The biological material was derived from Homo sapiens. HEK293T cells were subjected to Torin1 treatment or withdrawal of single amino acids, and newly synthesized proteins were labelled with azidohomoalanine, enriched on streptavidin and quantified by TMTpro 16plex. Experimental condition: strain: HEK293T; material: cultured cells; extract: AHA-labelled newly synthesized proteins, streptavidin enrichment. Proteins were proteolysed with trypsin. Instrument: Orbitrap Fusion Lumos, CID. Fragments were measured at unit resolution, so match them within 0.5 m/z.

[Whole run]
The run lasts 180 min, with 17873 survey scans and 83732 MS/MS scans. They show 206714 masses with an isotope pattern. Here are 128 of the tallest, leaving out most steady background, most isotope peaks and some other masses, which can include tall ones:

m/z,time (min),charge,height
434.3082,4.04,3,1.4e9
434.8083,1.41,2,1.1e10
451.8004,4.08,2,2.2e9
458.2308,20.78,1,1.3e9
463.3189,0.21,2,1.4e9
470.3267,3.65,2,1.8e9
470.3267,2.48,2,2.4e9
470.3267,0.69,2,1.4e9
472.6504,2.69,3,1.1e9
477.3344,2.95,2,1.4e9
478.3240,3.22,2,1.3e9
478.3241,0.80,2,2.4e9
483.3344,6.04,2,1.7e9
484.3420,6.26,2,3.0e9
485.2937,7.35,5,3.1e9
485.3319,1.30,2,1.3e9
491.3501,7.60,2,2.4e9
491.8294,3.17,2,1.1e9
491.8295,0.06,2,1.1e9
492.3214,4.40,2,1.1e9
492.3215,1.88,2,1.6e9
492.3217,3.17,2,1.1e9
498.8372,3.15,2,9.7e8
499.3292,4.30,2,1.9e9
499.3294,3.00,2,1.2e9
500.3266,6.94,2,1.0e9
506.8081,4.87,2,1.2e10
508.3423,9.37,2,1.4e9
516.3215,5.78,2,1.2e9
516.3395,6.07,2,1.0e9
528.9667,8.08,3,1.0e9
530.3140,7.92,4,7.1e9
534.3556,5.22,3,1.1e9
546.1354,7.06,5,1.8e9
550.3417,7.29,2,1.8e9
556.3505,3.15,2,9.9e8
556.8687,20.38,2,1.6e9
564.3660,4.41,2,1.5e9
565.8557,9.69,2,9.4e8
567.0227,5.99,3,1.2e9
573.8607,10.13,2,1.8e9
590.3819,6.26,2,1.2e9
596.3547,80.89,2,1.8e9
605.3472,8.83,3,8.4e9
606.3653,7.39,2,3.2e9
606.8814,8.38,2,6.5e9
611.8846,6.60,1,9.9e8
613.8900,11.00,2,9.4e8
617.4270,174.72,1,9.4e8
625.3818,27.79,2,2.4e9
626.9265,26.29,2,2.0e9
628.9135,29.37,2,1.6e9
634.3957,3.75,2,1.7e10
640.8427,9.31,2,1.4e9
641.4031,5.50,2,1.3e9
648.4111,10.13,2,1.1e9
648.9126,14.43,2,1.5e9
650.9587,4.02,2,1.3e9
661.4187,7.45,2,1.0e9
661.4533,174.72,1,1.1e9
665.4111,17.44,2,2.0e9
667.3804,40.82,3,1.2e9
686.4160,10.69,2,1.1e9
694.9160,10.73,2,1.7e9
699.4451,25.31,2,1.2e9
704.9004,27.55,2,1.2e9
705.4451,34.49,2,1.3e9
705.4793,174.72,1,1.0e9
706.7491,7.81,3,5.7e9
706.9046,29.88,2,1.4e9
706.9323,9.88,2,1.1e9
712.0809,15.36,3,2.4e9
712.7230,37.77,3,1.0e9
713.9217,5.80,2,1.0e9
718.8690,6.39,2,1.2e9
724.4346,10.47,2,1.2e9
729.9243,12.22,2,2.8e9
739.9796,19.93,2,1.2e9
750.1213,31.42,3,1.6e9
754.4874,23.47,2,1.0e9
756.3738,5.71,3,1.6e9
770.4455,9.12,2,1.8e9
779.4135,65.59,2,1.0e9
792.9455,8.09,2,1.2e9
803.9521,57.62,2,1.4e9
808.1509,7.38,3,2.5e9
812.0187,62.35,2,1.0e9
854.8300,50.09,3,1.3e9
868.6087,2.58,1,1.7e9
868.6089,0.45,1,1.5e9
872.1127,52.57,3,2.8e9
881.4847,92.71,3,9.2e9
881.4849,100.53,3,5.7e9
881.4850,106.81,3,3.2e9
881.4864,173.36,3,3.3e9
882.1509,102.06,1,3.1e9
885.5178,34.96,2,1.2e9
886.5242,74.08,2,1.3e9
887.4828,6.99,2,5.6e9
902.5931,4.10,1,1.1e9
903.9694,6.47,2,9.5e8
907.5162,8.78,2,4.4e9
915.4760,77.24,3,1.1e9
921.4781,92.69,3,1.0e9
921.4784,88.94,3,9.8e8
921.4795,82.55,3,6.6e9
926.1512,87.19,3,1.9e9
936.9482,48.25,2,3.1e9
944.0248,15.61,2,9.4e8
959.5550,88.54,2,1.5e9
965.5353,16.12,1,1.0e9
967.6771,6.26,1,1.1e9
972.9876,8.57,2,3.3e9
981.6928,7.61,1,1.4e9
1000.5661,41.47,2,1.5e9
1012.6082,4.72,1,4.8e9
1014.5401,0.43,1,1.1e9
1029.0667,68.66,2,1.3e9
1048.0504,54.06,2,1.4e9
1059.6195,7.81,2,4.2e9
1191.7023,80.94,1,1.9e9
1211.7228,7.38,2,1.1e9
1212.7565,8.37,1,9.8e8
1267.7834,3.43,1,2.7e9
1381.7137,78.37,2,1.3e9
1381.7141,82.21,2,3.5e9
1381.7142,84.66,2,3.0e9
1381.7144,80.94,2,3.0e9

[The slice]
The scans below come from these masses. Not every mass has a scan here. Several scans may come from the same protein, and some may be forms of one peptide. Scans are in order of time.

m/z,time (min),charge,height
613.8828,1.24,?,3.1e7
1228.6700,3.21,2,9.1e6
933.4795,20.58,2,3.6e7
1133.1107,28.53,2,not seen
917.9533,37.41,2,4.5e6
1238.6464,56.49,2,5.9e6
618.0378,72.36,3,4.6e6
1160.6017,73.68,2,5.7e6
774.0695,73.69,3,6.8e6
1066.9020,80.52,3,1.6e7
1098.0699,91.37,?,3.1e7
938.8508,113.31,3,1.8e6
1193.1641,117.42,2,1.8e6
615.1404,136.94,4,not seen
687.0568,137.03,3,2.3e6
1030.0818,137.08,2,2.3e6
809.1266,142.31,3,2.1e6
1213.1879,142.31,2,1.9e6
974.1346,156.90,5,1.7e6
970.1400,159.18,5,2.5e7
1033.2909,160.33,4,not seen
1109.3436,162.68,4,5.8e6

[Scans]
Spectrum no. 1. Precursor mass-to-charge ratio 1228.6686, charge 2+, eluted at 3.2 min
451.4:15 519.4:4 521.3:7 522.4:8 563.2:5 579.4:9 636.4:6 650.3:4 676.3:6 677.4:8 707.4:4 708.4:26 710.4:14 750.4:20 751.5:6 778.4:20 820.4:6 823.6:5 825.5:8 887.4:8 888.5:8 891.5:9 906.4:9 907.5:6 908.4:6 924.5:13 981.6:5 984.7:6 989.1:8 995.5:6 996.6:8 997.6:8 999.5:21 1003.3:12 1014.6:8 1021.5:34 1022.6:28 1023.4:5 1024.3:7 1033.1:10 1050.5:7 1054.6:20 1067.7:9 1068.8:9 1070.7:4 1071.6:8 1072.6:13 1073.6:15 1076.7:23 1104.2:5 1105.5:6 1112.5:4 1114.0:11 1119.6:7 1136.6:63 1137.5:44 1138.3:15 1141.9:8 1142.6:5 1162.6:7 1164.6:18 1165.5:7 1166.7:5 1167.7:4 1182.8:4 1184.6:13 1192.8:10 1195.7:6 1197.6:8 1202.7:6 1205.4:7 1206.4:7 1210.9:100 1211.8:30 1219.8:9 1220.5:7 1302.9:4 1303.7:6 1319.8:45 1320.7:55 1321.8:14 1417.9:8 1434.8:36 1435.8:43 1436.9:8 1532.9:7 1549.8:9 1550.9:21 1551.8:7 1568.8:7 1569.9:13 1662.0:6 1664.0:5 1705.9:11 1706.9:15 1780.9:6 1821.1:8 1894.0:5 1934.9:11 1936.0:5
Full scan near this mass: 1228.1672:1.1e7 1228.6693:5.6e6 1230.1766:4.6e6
Identified fragments:
* 451.4 = y1
* 522.4 = y2
* 636.4 = y3
* 751.5 = y4
* 1320.7 = y6
* 1435.8 = y7
* 1550.9 = y8
* 1780.9 = y10
* 1894.0 = y11
* 1033.1 = y13^2
* 563.2 = b3
* 676.3 = b4
* 906.4 = b6
* 1021.5 = b7
* 1136.6 = b8
* 1568.8 = b9
* 1705.9 = b10
* 1934.9 = b12
* 1302.9 = y6-18
* 1303.7 = y6-17
* 1532.9 = y8-18
* 1119.6 = b8-17
* 1219.8 = precursor-18^2
* 907.5 = b6+i
* 1022.6 = b7+i
* 1137.5 = b8+i
* 1321.8 = y6+i
* 1436.9 = y7+i
* 1936.0 = b12+i
Best candidate: [TMTpro]-SGNLTEDDK[TMTpro]HN[Deamidated]NAK[TMTpro], probability 0.45 or [TMTpro]-SGNLTEDDK[TMTpro]HNNAK[TMTpro] as its M+1 isotope, probability 0.20 or [TMTpro]-SGN[Deamidated]LTEDDK[TMTpro]HNNAK[TMTpro], probability 0.20 or something else, probability 0.15
Deamidation and a 13C precursor both add about 1 Da.

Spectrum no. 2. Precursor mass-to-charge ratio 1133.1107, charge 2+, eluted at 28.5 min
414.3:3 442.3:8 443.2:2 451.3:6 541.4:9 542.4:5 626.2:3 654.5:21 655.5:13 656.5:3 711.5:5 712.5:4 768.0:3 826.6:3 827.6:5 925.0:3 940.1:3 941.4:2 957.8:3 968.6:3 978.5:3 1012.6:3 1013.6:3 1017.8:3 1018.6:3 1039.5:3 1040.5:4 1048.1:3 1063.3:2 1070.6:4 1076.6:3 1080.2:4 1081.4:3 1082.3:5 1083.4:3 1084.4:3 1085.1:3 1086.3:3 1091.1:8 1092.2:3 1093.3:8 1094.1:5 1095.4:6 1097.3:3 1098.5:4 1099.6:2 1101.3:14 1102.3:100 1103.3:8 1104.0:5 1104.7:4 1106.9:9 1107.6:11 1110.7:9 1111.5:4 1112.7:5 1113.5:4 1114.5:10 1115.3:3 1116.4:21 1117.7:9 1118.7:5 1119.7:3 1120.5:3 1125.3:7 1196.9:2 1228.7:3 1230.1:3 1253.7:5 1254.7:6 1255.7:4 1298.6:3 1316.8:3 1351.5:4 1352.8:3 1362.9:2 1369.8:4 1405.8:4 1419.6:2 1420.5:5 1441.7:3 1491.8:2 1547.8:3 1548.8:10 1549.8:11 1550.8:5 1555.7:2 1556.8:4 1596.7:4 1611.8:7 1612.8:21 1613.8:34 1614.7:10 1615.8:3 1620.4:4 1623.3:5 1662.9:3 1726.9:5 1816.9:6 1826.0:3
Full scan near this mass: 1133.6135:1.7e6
Identified fragments:
* 451.3 = y1
* 711.5 = y3
* 826.6 = y4
* 1253.7 = y8
* 1611.8 = y11
* 442.3 = b1
* 541.4 = b2
* 654.5 = b3
* 1012.6 = b6
* 414.3 = a1
* 443.2 = b1+i
Best candidate: [TMTpro]-HVIPM[Oxidation]NPNTDDLFK[TMTpro], probability 0.90

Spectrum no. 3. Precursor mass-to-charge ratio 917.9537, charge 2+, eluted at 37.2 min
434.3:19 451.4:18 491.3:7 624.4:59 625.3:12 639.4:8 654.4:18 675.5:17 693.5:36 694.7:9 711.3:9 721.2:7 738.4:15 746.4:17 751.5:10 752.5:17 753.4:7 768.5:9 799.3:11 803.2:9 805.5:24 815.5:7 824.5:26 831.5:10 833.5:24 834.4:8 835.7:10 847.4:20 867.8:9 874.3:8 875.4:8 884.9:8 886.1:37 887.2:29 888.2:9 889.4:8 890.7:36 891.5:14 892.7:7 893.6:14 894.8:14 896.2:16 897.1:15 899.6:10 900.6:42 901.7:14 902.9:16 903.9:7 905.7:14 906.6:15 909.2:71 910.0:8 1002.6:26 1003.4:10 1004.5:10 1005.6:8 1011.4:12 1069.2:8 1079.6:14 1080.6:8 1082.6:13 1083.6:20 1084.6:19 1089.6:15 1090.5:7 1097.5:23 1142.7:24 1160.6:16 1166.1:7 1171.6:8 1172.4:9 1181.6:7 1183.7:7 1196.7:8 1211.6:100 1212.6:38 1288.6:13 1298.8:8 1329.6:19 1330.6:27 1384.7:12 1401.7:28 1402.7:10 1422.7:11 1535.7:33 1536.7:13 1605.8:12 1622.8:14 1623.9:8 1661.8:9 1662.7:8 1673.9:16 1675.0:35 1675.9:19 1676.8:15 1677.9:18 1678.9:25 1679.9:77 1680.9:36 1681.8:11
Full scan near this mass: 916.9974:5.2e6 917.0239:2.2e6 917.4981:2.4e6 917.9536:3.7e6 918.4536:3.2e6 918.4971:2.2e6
Identified fragments:
* 624.4 = y6
* 738.4 = y7
* 1011.4 = y9
* 1181.6 = y11
* 1401.7 = y13
* 434.3 = b1
* 491.3 = b2
* 654.4 = b3
* 711.3 = b4
* 824.5 = b5
* 1097.5 = b7
* 1211.6 = b8
* 1422.7 = b10
* 1535.7 = b11
* 1622.8 = b12
* 1679.9 = b13
* 721.2 = y7-17
* 693.5 = b4-18
* 893.6 = b6-18
* 1079.6 = b7-18
* 1605.8 = b12-17
* 1661.8 = b13-18
* 1183.7 = a8
* 909.2 = precursor-18^2
* 625.3 = y6+i
* 694.7 = b4-18+i
* 1080.6 = b7-18+i
* 1212.6 = b8+i
* 1402.7 = y13+i
* 1536.7 = b11+i
* 1623.9 = b12+i
* 1680.9 = b13+i
Best candidate: [TMTpro]-EGYGLSWNPNLSGH, probability 0.99

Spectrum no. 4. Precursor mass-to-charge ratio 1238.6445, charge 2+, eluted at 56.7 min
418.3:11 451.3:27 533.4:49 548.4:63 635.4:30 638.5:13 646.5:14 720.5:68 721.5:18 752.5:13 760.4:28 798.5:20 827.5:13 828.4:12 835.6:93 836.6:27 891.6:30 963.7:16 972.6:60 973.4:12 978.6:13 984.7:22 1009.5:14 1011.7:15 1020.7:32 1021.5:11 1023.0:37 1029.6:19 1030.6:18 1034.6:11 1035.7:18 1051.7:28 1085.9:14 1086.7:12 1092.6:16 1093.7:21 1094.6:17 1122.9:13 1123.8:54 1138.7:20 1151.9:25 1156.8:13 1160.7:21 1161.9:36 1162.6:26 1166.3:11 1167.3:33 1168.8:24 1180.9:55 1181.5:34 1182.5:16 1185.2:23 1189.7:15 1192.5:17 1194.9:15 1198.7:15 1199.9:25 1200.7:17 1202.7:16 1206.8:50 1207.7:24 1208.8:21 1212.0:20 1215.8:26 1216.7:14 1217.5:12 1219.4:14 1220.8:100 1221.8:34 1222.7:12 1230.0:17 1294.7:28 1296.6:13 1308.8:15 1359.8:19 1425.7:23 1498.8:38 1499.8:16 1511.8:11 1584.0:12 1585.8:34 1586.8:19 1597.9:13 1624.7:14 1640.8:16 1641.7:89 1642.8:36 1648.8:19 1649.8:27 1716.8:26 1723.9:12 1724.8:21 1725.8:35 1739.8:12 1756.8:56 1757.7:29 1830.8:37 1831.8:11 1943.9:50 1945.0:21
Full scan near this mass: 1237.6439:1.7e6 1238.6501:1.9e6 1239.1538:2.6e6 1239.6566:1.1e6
Identified fragments:
* 720.5 = y3
* 835.6 = y4
* 1051.7 = y6
* 1294.7 = y8
* 1498.8 = y10
* 1585.8 = y11
* 1716.8 = y12
* 1830.8 = y13
* 1943.9 = y14
* 972.6 = y14^2
* 418.3 = b1
* 533.4 = b2
* 646.5 = b3
* 760.4 = b4
* 891.6 = b5
* 978.6 = b6
* 1035.7 = b7
* 1296.6 = b9
* 1425.7 = b10
* 1641.7 = b12
* 1756.8 = b13
* 1034.6 = y6-17
* 1162.6 = y7-18
* 1624.7 = b12-17
* 1739.8 = b13-17
* 836.6 = y4+i
* 1499.8 = y10+i
* 1586.8 = y11+i
* 1642.8 = b12+i
* 1757.7 = b13+i
* 1831.8 = y13+i
* 1945.0 = y14+i
Best candidate: [TMTpro]-IDINMSGFNETDDLK[TMTpro]R, probability 0.90

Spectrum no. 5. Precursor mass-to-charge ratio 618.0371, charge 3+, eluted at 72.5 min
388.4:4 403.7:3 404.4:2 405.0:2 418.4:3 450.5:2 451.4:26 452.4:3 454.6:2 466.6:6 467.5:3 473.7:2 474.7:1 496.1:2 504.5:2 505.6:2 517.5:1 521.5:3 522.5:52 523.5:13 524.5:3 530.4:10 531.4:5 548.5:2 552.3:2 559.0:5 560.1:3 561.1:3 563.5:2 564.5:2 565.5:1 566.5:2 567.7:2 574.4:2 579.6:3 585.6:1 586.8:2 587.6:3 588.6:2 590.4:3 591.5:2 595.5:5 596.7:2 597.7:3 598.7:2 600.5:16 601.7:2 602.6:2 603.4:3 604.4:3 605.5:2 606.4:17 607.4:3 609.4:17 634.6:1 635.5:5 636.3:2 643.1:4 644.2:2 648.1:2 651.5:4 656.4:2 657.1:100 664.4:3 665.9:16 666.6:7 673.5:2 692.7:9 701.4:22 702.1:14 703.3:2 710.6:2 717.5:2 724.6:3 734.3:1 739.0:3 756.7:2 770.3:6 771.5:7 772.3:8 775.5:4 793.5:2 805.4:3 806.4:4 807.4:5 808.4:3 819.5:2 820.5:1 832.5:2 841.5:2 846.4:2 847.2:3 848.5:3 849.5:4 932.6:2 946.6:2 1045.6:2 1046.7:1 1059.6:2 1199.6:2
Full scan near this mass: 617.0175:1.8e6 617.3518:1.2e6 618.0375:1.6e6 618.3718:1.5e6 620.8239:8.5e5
Identified fragments: none made
Best candidate: unidentified

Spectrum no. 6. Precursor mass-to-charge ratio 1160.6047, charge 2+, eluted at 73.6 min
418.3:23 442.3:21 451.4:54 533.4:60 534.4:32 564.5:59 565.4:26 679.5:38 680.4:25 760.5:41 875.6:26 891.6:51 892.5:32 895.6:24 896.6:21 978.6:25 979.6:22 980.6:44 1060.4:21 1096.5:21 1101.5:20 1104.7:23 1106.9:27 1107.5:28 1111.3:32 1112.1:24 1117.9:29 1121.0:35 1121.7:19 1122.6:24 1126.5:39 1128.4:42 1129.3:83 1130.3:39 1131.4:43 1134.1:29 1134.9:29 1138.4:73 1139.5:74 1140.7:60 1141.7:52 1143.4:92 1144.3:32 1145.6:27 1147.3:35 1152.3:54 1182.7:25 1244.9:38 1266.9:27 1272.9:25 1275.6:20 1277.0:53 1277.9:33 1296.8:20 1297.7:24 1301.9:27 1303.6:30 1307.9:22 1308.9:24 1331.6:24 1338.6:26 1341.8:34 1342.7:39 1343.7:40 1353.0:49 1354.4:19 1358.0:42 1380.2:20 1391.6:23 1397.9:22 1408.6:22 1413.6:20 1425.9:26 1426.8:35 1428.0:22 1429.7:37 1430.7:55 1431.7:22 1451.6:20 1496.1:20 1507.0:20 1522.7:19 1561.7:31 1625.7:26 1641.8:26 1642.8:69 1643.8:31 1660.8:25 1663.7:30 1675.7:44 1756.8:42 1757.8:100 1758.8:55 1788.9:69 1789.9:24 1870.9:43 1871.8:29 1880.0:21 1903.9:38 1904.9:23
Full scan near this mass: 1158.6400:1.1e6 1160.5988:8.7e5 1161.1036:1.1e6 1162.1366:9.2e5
Compared with scan 4, this peptide measures about 156.08 Da lighter. Shared peaks include scan 4's b1, b2, b4, b5, b6, b9, b12 and b13. Moved by the same mass: scan 4's y3 to 564.5 (y2 here), y4 to 679.5 (y3 here), y6 to 895.6 (y5 here), y10 to 1342.7 (y9 here), y11 to 1429.7 (y10 here).
Identified fragments:
* 451.4 = y1
* 564.5 = y2
* 679.5 = y3
* 895.6 = y5
* 1342.7 = y9
* 1429.7 = y10
* 418.3 = b1
* 533.4 = b2
* 760.5 = b4
* 891.6 = b5
* 978.6 = b6
* 1182.7 = b8
* 1296.8 = b9
* 1641.8 = b12
* 1756.8 = b13
* 1121.7 = y7-17
* 565.4 = y2+i
* 892.5 = b5+i
* 1343.7 = y9+i
Best candidate: [TMTpro]-IDINMSGFNETDDLK[TMTpro], probability 0.99

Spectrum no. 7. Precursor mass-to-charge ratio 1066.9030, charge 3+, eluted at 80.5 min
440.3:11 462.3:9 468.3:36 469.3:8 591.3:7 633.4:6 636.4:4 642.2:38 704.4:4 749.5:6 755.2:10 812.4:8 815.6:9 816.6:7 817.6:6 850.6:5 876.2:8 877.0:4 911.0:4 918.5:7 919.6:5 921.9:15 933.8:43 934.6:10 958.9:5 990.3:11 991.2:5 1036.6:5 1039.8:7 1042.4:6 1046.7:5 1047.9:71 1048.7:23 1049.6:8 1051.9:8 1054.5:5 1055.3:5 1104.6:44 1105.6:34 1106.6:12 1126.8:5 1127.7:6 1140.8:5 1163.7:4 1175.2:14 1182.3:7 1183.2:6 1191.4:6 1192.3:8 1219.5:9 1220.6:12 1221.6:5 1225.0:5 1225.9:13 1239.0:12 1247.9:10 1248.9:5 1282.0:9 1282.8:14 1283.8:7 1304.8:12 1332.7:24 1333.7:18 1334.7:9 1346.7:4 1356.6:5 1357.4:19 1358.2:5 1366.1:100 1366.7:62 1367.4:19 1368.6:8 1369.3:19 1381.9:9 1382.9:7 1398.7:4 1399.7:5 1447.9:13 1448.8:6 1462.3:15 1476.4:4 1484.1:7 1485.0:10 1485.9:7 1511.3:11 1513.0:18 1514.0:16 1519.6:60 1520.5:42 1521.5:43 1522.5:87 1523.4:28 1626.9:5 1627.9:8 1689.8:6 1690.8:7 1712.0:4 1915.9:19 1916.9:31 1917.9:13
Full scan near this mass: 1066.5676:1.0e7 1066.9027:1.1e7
Identified fragments:
* 462.3 = y4
* 591.3 = y5
* 704.4 = y6
* 918.5 = y8
* 1104.6 = y9
* 1219.5 = y10
* 1332.7 = y11
* 1447.9 = y12
* 1690.8 = y14
* 1916.9 = y16
* 958.9 = y16^2
* 1175.2 = y17^2
* 1225.9 = y18^2
* 1282.0 = y19^2
* 1366.1 = y21^2
* 468.3 = b1
* 636.4 = b3
* 749.5 = b4
* 850.6 = b5
* 1282.8 = b6
* 642.2 = b6^2
* 755.2 = b8^2
* 812.4 = b9^2
* 933.8 = b11^2
* 1047.9 = b13^2
* 1304.8 = b17^2
* 1369.3 = b18^2
* 1462.3 = b20^2
* 1513.0 = b21^2
* 1357.4 = y21-18^2
* 440.3 = a1
* 469.3 = b1+i
* 919.6 = y8+i
* 1105.6 = y9+i
* 1283.8 = b6+i
* 1333.7 = y11+i
* 1448.8 = y12+i
* 1917.9 = y16+i
Best candidate: [TMTpro]-YPALTK[TMTpro]PEN[Deamidated]QDIDWTLLEGETR, probability 0.65 or [TMTpro]-YPALTK[TMTpro]PENQ[Deamidated]DIDWTLLEGETR, probability 0.30
Positional isomers that this scan does not fully resolve.

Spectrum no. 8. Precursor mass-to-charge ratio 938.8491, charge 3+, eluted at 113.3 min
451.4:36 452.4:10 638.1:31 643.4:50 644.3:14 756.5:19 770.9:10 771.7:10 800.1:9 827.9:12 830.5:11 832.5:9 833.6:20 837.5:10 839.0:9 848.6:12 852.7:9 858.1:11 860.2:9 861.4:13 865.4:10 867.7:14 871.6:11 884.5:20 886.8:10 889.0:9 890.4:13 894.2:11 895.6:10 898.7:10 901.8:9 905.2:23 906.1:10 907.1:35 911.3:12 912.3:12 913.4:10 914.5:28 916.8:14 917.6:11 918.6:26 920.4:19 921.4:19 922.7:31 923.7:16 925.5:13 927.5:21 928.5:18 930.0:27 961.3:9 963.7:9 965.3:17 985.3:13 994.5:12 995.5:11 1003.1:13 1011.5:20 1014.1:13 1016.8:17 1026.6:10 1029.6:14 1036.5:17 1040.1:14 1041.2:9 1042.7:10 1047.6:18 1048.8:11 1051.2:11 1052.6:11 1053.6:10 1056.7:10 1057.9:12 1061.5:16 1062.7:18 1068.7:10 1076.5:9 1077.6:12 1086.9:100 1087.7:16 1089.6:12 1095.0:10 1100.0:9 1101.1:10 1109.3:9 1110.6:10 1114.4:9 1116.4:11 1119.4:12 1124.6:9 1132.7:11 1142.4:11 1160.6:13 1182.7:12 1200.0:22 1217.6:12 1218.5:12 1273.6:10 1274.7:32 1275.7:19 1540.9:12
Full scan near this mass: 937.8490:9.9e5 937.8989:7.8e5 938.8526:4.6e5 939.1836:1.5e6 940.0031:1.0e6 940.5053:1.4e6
Identified fragments:
* 643.4 = y7
* 756.5 = y8
* 884.5 = y9
* 1047.6 = y10
* 1160.6 = y11
* 1540.9 = y15
* 770.9 = y15^2
* 833.6 = b5
* 1274.7 = b9
* 638.1 = b9^2
* 1086.9 = b17^2
* 1029.6 = y10-18
* 914.5 = b6-18
* 644.3 = y7+i
* 1048.8 = y10+i
* 1275.7 = b9+i
Best candidate: [TMTpro]-QETAVVENVPILGLYQIPAEGGGR, probability 0.90

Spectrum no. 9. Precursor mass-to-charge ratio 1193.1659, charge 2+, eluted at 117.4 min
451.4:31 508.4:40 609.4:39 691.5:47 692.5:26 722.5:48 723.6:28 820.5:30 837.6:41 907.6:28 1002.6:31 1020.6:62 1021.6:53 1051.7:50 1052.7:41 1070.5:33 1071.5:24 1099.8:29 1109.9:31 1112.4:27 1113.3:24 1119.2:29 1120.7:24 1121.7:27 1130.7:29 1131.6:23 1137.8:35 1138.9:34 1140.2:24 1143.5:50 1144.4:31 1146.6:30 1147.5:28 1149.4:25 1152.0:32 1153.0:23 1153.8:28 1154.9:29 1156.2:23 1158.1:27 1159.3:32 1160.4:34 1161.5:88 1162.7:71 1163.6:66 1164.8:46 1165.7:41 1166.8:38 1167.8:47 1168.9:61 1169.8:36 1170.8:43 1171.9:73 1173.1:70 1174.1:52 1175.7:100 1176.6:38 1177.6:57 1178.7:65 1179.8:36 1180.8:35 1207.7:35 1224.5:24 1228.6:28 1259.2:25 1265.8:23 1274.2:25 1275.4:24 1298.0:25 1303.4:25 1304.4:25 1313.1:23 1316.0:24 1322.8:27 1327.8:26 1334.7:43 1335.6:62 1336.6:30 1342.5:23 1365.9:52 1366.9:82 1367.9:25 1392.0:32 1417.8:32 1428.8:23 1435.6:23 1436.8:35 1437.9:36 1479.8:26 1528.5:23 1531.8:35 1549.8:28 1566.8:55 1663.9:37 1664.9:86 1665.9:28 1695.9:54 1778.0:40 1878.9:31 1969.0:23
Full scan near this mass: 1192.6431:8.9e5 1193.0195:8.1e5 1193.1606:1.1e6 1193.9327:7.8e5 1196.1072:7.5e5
Identified fragments:
* 451.4 = y1
* 508.4 = y2
* 609.4 = y3
* 722.5 = y4
* 837.6 = y5
* 1051.7 = y7
* 1179.8 = y8
* 1365.9 = y9
* 691.5 = b4
* 820.5 = b5
* 907.6 = b6
* 1020.6 = b7
* 1334.7 = b9
* 1663.9 = b12
* 1002.6 = b7-18
* 1417.8 = b10-18
* 692.5 = b4+i
* 723.6 = y4+i
* 1052.7 = y7+i
Best candidate: [TMTpro]-LASDESLWQTLDLTGK[TMTpro], probability 0.90

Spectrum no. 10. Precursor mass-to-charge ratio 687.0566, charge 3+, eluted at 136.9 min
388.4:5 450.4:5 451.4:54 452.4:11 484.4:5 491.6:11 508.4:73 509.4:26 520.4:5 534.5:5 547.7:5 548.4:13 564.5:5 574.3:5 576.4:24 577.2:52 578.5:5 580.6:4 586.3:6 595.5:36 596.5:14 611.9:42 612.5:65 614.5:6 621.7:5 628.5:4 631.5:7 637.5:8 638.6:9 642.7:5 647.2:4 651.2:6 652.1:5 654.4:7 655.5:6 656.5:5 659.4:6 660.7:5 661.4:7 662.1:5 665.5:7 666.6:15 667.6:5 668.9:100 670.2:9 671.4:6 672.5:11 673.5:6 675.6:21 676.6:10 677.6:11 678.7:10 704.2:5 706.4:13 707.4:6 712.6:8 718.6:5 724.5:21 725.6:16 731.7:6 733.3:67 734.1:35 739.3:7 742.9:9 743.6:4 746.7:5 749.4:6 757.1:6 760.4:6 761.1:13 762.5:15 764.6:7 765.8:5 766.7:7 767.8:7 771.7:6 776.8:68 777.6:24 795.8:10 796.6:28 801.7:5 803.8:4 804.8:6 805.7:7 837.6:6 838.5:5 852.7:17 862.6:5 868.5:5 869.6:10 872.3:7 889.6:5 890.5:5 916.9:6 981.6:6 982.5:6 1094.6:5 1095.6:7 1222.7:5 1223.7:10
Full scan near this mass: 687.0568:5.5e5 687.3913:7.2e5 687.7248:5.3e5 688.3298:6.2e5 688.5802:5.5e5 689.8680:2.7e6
Identified fragments:
* 451.4 = y1
* 508.4 = y2
* 595.5 = y3
* 724.5 = y4
* 837.6 = y5
* 868.5 = b5
* 981.6 = b6
* 1094.6 = b7
* 576.4 = b8^2
* 1222.7 = b9
* 611.9 = b9^2
* 733.3 = b11^2
* 776.8 = b12^2
* 706.4 = y4-18
* 452.4 = y1+i
* 509.4 = y2+i
* 707.4 = y4-18+i
Best candidate: [TMTpro]-DGLDYILGALESGK[TMTpro], probability 0.99

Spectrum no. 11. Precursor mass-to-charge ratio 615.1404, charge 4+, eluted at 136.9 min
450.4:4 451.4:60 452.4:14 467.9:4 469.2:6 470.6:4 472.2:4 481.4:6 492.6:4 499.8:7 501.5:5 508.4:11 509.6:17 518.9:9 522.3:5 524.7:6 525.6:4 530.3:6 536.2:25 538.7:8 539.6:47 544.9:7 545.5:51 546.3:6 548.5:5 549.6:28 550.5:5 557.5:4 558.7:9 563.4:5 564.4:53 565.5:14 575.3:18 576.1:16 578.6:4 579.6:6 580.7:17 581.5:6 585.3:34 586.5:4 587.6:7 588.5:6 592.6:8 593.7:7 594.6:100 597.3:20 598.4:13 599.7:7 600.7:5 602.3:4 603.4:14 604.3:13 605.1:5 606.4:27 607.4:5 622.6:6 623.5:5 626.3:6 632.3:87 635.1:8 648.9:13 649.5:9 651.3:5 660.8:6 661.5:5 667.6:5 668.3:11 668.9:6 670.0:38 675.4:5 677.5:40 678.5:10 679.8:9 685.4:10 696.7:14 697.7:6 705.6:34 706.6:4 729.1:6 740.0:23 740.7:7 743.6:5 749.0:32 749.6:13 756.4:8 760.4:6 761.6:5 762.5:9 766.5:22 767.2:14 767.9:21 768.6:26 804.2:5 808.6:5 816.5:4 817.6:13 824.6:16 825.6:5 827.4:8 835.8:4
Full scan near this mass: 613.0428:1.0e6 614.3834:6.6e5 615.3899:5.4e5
Identified fragments:
* 451.4 = y1
* 564.4 = y2
* 677.5 = y3
* 824.6 = y4
* 518.9 = b4^2
* 648.9 = b6^2
* 705.6 = b7^2
* 749.0 = b8^2
* 817.6 = b9^2
* 545.5 = b9^3
* 594.6 = b10^3
* 632.3 = b11^3
* 670.0 = b12^3
* 452.4 = y1+i
* 565.5 = y2+i
* 678.5 = y3+i
* 825.6 = y4+i
Best candidate: [TMTpro]-EGLK[TMTpro]LFISHFLLK[TMTpro], probability 0.95

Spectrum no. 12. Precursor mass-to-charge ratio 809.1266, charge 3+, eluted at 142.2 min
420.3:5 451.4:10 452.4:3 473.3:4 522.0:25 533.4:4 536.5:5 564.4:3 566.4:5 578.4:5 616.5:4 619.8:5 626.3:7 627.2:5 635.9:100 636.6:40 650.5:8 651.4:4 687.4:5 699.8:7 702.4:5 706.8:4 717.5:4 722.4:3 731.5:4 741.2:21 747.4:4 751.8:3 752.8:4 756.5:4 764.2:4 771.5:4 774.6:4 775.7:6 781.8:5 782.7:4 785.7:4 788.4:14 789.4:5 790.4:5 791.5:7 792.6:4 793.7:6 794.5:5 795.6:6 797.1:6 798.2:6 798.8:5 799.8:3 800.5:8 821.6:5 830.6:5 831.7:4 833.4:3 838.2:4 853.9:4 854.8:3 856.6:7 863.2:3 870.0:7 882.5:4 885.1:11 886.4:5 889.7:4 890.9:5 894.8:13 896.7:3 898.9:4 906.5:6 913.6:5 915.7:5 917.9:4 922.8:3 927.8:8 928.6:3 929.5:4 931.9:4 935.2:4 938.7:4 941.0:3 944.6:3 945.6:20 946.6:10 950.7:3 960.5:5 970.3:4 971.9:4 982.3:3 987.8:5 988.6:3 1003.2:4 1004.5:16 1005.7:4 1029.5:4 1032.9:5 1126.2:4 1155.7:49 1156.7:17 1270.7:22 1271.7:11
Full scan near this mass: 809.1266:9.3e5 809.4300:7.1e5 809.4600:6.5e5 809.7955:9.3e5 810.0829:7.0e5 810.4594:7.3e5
Identified fragments:
* 616.5 = y5
* 687.4 = y6
* 800.5 = y7
* 913.6 = y8
* 1270.7 = y11
* 635.9 = y11^2
* 741.2 = y13^2
* 420.3 = b1
* 533.4 = b2
* 717.5 = b4
* 830.6 = b5
* 945.6 = b6
* 522.0 = b7^2
* 1155.7 = b8
* 946.6 = b6+i
* 1156.7 = b8+i
* 1271.7 = y11+i
Best candidate: [TMTpro]-DLPSLDPLPPYILAEAQLR, probability 0.99

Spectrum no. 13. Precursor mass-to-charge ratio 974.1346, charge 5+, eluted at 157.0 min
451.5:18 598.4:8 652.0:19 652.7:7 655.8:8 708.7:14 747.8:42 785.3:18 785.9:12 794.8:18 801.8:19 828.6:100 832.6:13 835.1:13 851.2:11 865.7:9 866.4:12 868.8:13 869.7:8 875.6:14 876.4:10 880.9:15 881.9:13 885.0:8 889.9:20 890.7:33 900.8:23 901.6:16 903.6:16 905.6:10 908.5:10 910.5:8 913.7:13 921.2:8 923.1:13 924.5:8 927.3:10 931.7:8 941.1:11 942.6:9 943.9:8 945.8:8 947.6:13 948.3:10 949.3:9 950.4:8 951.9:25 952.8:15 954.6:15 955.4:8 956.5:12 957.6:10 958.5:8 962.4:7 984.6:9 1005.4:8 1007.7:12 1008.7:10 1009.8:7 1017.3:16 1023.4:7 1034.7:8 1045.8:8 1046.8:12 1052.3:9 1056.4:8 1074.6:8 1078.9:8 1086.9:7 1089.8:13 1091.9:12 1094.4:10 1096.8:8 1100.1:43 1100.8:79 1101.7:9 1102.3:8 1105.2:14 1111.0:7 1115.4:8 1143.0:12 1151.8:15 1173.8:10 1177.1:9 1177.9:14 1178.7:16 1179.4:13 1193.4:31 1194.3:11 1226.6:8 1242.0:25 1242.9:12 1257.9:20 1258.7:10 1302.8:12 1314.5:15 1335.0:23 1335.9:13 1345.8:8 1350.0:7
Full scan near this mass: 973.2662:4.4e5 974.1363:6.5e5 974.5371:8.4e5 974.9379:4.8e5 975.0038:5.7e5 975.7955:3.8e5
Identified fragments:
* 451.5 = y1
* 890.7 = y5
* 1302.8 = y9
* 708.7 = y10^2
* 1100.1 = y17^2
* 1193.4 = y18^2
* 1257.9 = y19^2
* 1314.5 = y20^2
* 1350.0 = y21^2
* 655.8 = b6^2
* 794.8 = b8^2
* 851.2 = b9^2
* 1242.0 = b16^2
* 1335.0 = b17^2
* 951.9 = y14^2 or b19^3
Best candidate: [TMTpro]-K[TMTpro]NTPFLYDLVMTHALEWPSLTAQWLPDVTRPEGK[TMTpro], probability 0.98

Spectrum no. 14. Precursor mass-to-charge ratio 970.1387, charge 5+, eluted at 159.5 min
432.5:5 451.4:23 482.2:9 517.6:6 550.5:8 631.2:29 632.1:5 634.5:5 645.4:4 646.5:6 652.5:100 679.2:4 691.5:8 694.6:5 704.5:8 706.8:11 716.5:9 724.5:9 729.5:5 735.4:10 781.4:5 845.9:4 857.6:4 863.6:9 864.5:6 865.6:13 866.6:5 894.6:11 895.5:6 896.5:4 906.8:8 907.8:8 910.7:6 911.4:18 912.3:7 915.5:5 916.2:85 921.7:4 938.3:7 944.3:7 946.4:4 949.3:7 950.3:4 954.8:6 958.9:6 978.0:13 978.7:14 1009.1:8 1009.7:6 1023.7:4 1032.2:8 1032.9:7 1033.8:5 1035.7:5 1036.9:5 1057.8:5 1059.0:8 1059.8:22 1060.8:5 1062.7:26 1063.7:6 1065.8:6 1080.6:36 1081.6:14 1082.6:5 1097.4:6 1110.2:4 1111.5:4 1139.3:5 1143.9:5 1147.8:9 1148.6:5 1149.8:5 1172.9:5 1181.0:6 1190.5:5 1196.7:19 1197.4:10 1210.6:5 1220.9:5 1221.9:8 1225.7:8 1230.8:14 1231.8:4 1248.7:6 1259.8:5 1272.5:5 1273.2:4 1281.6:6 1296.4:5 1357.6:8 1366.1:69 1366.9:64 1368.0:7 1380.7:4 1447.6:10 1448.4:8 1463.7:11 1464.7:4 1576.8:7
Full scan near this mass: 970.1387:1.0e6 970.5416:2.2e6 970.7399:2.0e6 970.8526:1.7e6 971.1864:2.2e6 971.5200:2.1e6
Identified fragments:
* 724.5 = y12^2
* 1366.1 = y21^2
* 1196.7 = y25^3
* 645.4 = b3
* 716.5 = b4
* 863.6 = b5
* 482.2 = b6^2
* 1147.8 = b8
* 631.2 = b9^2
* 978.0 = b12^2 or b18^3
* 1447.6 = y12 or y22^2
* 864.5 = b5+i
* 1148.6 = b8+i
Best candidate: [TMTpro]-LNLAFVANLFNK[TMTpro]YPALTK[TMTpro]PENQDIDWTLLEGETR, probability 0.90

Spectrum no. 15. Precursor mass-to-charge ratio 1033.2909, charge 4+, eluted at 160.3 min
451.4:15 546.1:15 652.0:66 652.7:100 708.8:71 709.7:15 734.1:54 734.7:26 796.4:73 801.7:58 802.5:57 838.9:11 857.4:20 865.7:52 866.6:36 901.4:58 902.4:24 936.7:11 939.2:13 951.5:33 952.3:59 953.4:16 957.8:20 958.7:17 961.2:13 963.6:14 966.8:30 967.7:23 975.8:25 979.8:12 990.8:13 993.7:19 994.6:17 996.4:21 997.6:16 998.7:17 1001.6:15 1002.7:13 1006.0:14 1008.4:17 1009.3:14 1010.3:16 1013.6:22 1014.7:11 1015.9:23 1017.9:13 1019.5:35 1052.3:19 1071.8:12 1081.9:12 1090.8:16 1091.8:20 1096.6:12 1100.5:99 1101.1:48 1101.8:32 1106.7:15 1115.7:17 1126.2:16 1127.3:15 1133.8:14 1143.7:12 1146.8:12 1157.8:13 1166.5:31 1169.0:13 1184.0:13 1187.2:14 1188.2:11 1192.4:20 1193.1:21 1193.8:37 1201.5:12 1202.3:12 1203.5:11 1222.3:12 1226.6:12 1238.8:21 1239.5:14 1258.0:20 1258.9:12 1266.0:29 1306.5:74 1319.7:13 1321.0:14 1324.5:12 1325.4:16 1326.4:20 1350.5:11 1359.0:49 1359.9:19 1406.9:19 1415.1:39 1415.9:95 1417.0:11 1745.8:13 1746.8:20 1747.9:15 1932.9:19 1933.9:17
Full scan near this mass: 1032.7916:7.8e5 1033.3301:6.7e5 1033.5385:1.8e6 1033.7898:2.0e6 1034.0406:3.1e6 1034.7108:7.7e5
Against scan 13, this peptide measures about 736.50 Da lighter. Recurring here: that scan's y1, y10^2, y17^2 and y19^2. Moved by the same mass, divided by the ion's charge: scan 13's b17^2 to 966.8 (b16^2 here).
Identified fragments:
* 451.4 = y1
* 1090.8 = y7
* 546.1 = y7^2
* 652.0 = y9^2
* 1415.9 = y10
* 708.8 = y10^2
* 801.7 = y11^2
* 865.7 = y12^2
* 901.4 = y13^2
* 1100.5 = y17^2
* 734.1 = y17^3
* 1258.0 = y19^2
* 979.8 = y23^3
* 1745.8 = b15
* 966.8 = b16^2
* 1201.5 = b21^2
* 1415.1 = b24^2
* 957.8 = b16-18^2
* 1417.0 = y10+i
Best candidate: NTPFLYDLVMTHALEWPSLTAQWLPDVTRPEGK[TMTpro], probability 0.99

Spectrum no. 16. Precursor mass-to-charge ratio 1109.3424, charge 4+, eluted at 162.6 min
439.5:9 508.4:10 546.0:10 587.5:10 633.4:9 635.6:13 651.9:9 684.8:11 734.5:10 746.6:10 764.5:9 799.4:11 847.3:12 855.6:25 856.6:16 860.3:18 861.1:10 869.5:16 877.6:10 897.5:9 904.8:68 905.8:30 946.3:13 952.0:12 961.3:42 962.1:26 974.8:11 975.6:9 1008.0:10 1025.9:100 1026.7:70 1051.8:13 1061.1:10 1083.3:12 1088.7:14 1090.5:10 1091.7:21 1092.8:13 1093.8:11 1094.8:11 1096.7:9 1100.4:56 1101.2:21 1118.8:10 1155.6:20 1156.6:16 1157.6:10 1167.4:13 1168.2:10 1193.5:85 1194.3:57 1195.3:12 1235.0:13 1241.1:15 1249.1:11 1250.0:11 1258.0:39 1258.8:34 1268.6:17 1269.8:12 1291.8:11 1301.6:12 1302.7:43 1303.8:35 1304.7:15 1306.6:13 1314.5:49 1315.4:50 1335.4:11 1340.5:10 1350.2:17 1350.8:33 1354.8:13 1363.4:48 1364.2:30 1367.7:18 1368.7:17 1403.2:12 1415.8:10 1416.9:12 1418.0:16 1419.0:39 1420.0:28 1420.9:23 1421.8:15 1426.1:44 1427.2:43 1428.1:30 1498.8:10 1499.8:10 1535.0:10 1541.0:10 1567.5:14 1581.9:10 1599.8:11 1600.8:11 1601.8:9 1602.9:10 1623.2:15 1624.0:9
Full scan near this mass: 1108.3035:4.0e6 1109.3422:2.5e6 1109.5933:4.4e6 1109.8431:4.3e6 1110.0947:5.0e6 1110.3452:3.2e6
Compared with scan 15, the neutral mass is about 304.21 Da heavier. The peaks in common include scan 15's y7, y7^2, y10, y17^2 and y19^2. Moved by the same mass, divided by the ion's charge: that scan's b16^2 to 1118.8.
Identified fragments:
* 508.4 = y2
* 734.5 = y4
* 1090.5 = y7
* 546.0 = y7^2
* 1302.7 = y9
* 1415.8 = y10
* 1051.8 = y16^2
* 1100.4 = y17^2
* 1193.5 = y18^2
* 1258.0 = y19^2
* 1314.5 = y20^2
* 764.5 = b4
* 877.6 = b5
* 1155.6 = b7
* 1268.6 = b8
* 1367.7 = b9
* 1498.8 = b10
* 1599.8 = b11
* 904.8 = b13^2
* 961.3 = b14^2
* 1025.9 = b15^2
* 1118.8 = b16^2
* 1167.4 = b17^2
* 1581.9 = b11-18
* 1156.6 = b7+i
* 1269.8 = b8+i
* 1303.8 = y9+i
* 1368.7 = b9+i
* 1499.8 = b10+i
* 1600.8 = b11+i
Best candidate: [TMTpro]-NTPFLYDLVMTHALEWPSLTAQWLPDVTRPEGK[TMTpro], probability 0.99

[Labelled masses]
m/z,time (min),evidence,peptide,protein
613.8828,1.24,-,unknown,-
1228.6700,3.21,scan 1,[TMTpro]-SGNLTEDDK[TMTpro]HN[Deamidated]NAK[TMTpro] (uncertain),PLS3
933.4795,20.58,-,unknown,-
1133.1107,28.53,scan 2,[TMTpro]-HVIPM[Oxidation]NPNTDDLFK[TMTpro],PLS3
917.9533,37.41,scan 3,[TMTpro]-EGYGLSWNPNLSGH,RBBP4
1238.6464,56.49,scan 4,[TMTpro]-IDINMSGFNETDDLK[TMTpro]R,PLS3
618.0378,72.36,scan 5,unknown,-
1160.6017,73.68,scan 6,[TMTpro]-IDINMSGFNETDDLK[TMTpro],PLS3
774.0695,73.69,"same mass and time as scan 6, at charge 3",[TMTpro]-IDINMSGFNETDDLK[TMTpro],PLS3
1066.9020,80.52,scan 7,[TMTpro]-YPALTK[TMTpro]PEN[Deamidated]QDIDWTLLEGETR (site uncertain),PLS3
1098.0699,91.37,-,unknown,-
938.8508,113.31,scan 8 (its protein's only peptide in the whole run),[TMTpro]-QETAVVENVPILGLYQIPAEGGGR,MBTPS1 (rests on one peptide)
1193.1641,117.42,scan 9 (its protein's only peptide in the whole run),[TMTpro]-LASDESLWQTLDLTGK[TMTpro],SKP2 (rests on one peptide)
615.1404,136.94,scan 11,[TMTpro]-EGLK[TMTpro]LFISHFLLK[TMTpro],NOM1
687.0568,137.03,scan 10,[TMTpro]-DGLDYILGALESGK[TMTpro],NOM1
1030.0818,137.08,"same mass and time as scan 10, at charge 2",[TMTpro]-DGLDYILGALESGK[TMTpro],NOM1
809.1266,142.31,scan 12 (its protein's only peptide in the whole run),[TMTpro]-DLPSLDPLPPYILAEAQLR,CTU2 (rests on one peptide)
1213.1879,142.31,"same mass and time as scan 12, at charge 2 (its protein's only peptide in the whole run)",[TMTpro]-DLPSLDPLPPYILAEAQLR,CTU2 (rests on one peptide)
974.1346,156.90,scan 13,[TMTpro]-K[TMTpro]NTPFLYDLVMTHALEWPSLTAQWLPDVTRPEGK[TMTpro],RBBP4
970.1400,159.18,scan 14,[TMTpro]-LNLAFVANLFNK[TMTpro]YPALTK[TMTpro]PENQDIDWTLLEGETR,PLS3
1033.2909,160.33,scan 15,NTPFLYDLVMTHALEWPSLTAQWLPDVTRPEGK[TMTpro],RBBP4
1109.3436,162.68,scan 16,[TMTpro]-NTPFLYDLVMTHALEWPSLTAQWLPDVTRPEGK[TMTpro],RBBP4

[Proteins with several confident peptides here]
- Scans 1, 2, 4, 6, 7 and 14: 6 peptides of Plastin-3 (PLS3, P13797). These scans cover residues 145-158, 321-336, 365-398 and 574-587 of its 630 residues.
- Scans 3, 13, 15 and 16: 3 peptides of Histone-binding protein RBBP4 (RBBP4, Q09028). These scans cover residues 26-59 and 179-192 of its 425 residues.
- Scans 10 and 11: 2 peptides of Nucleolar MIF4G domain-containing protein 1 (NOM1, Q5C9Z4). These scans cover residues 214-227 and 815-827 of its 860 residues.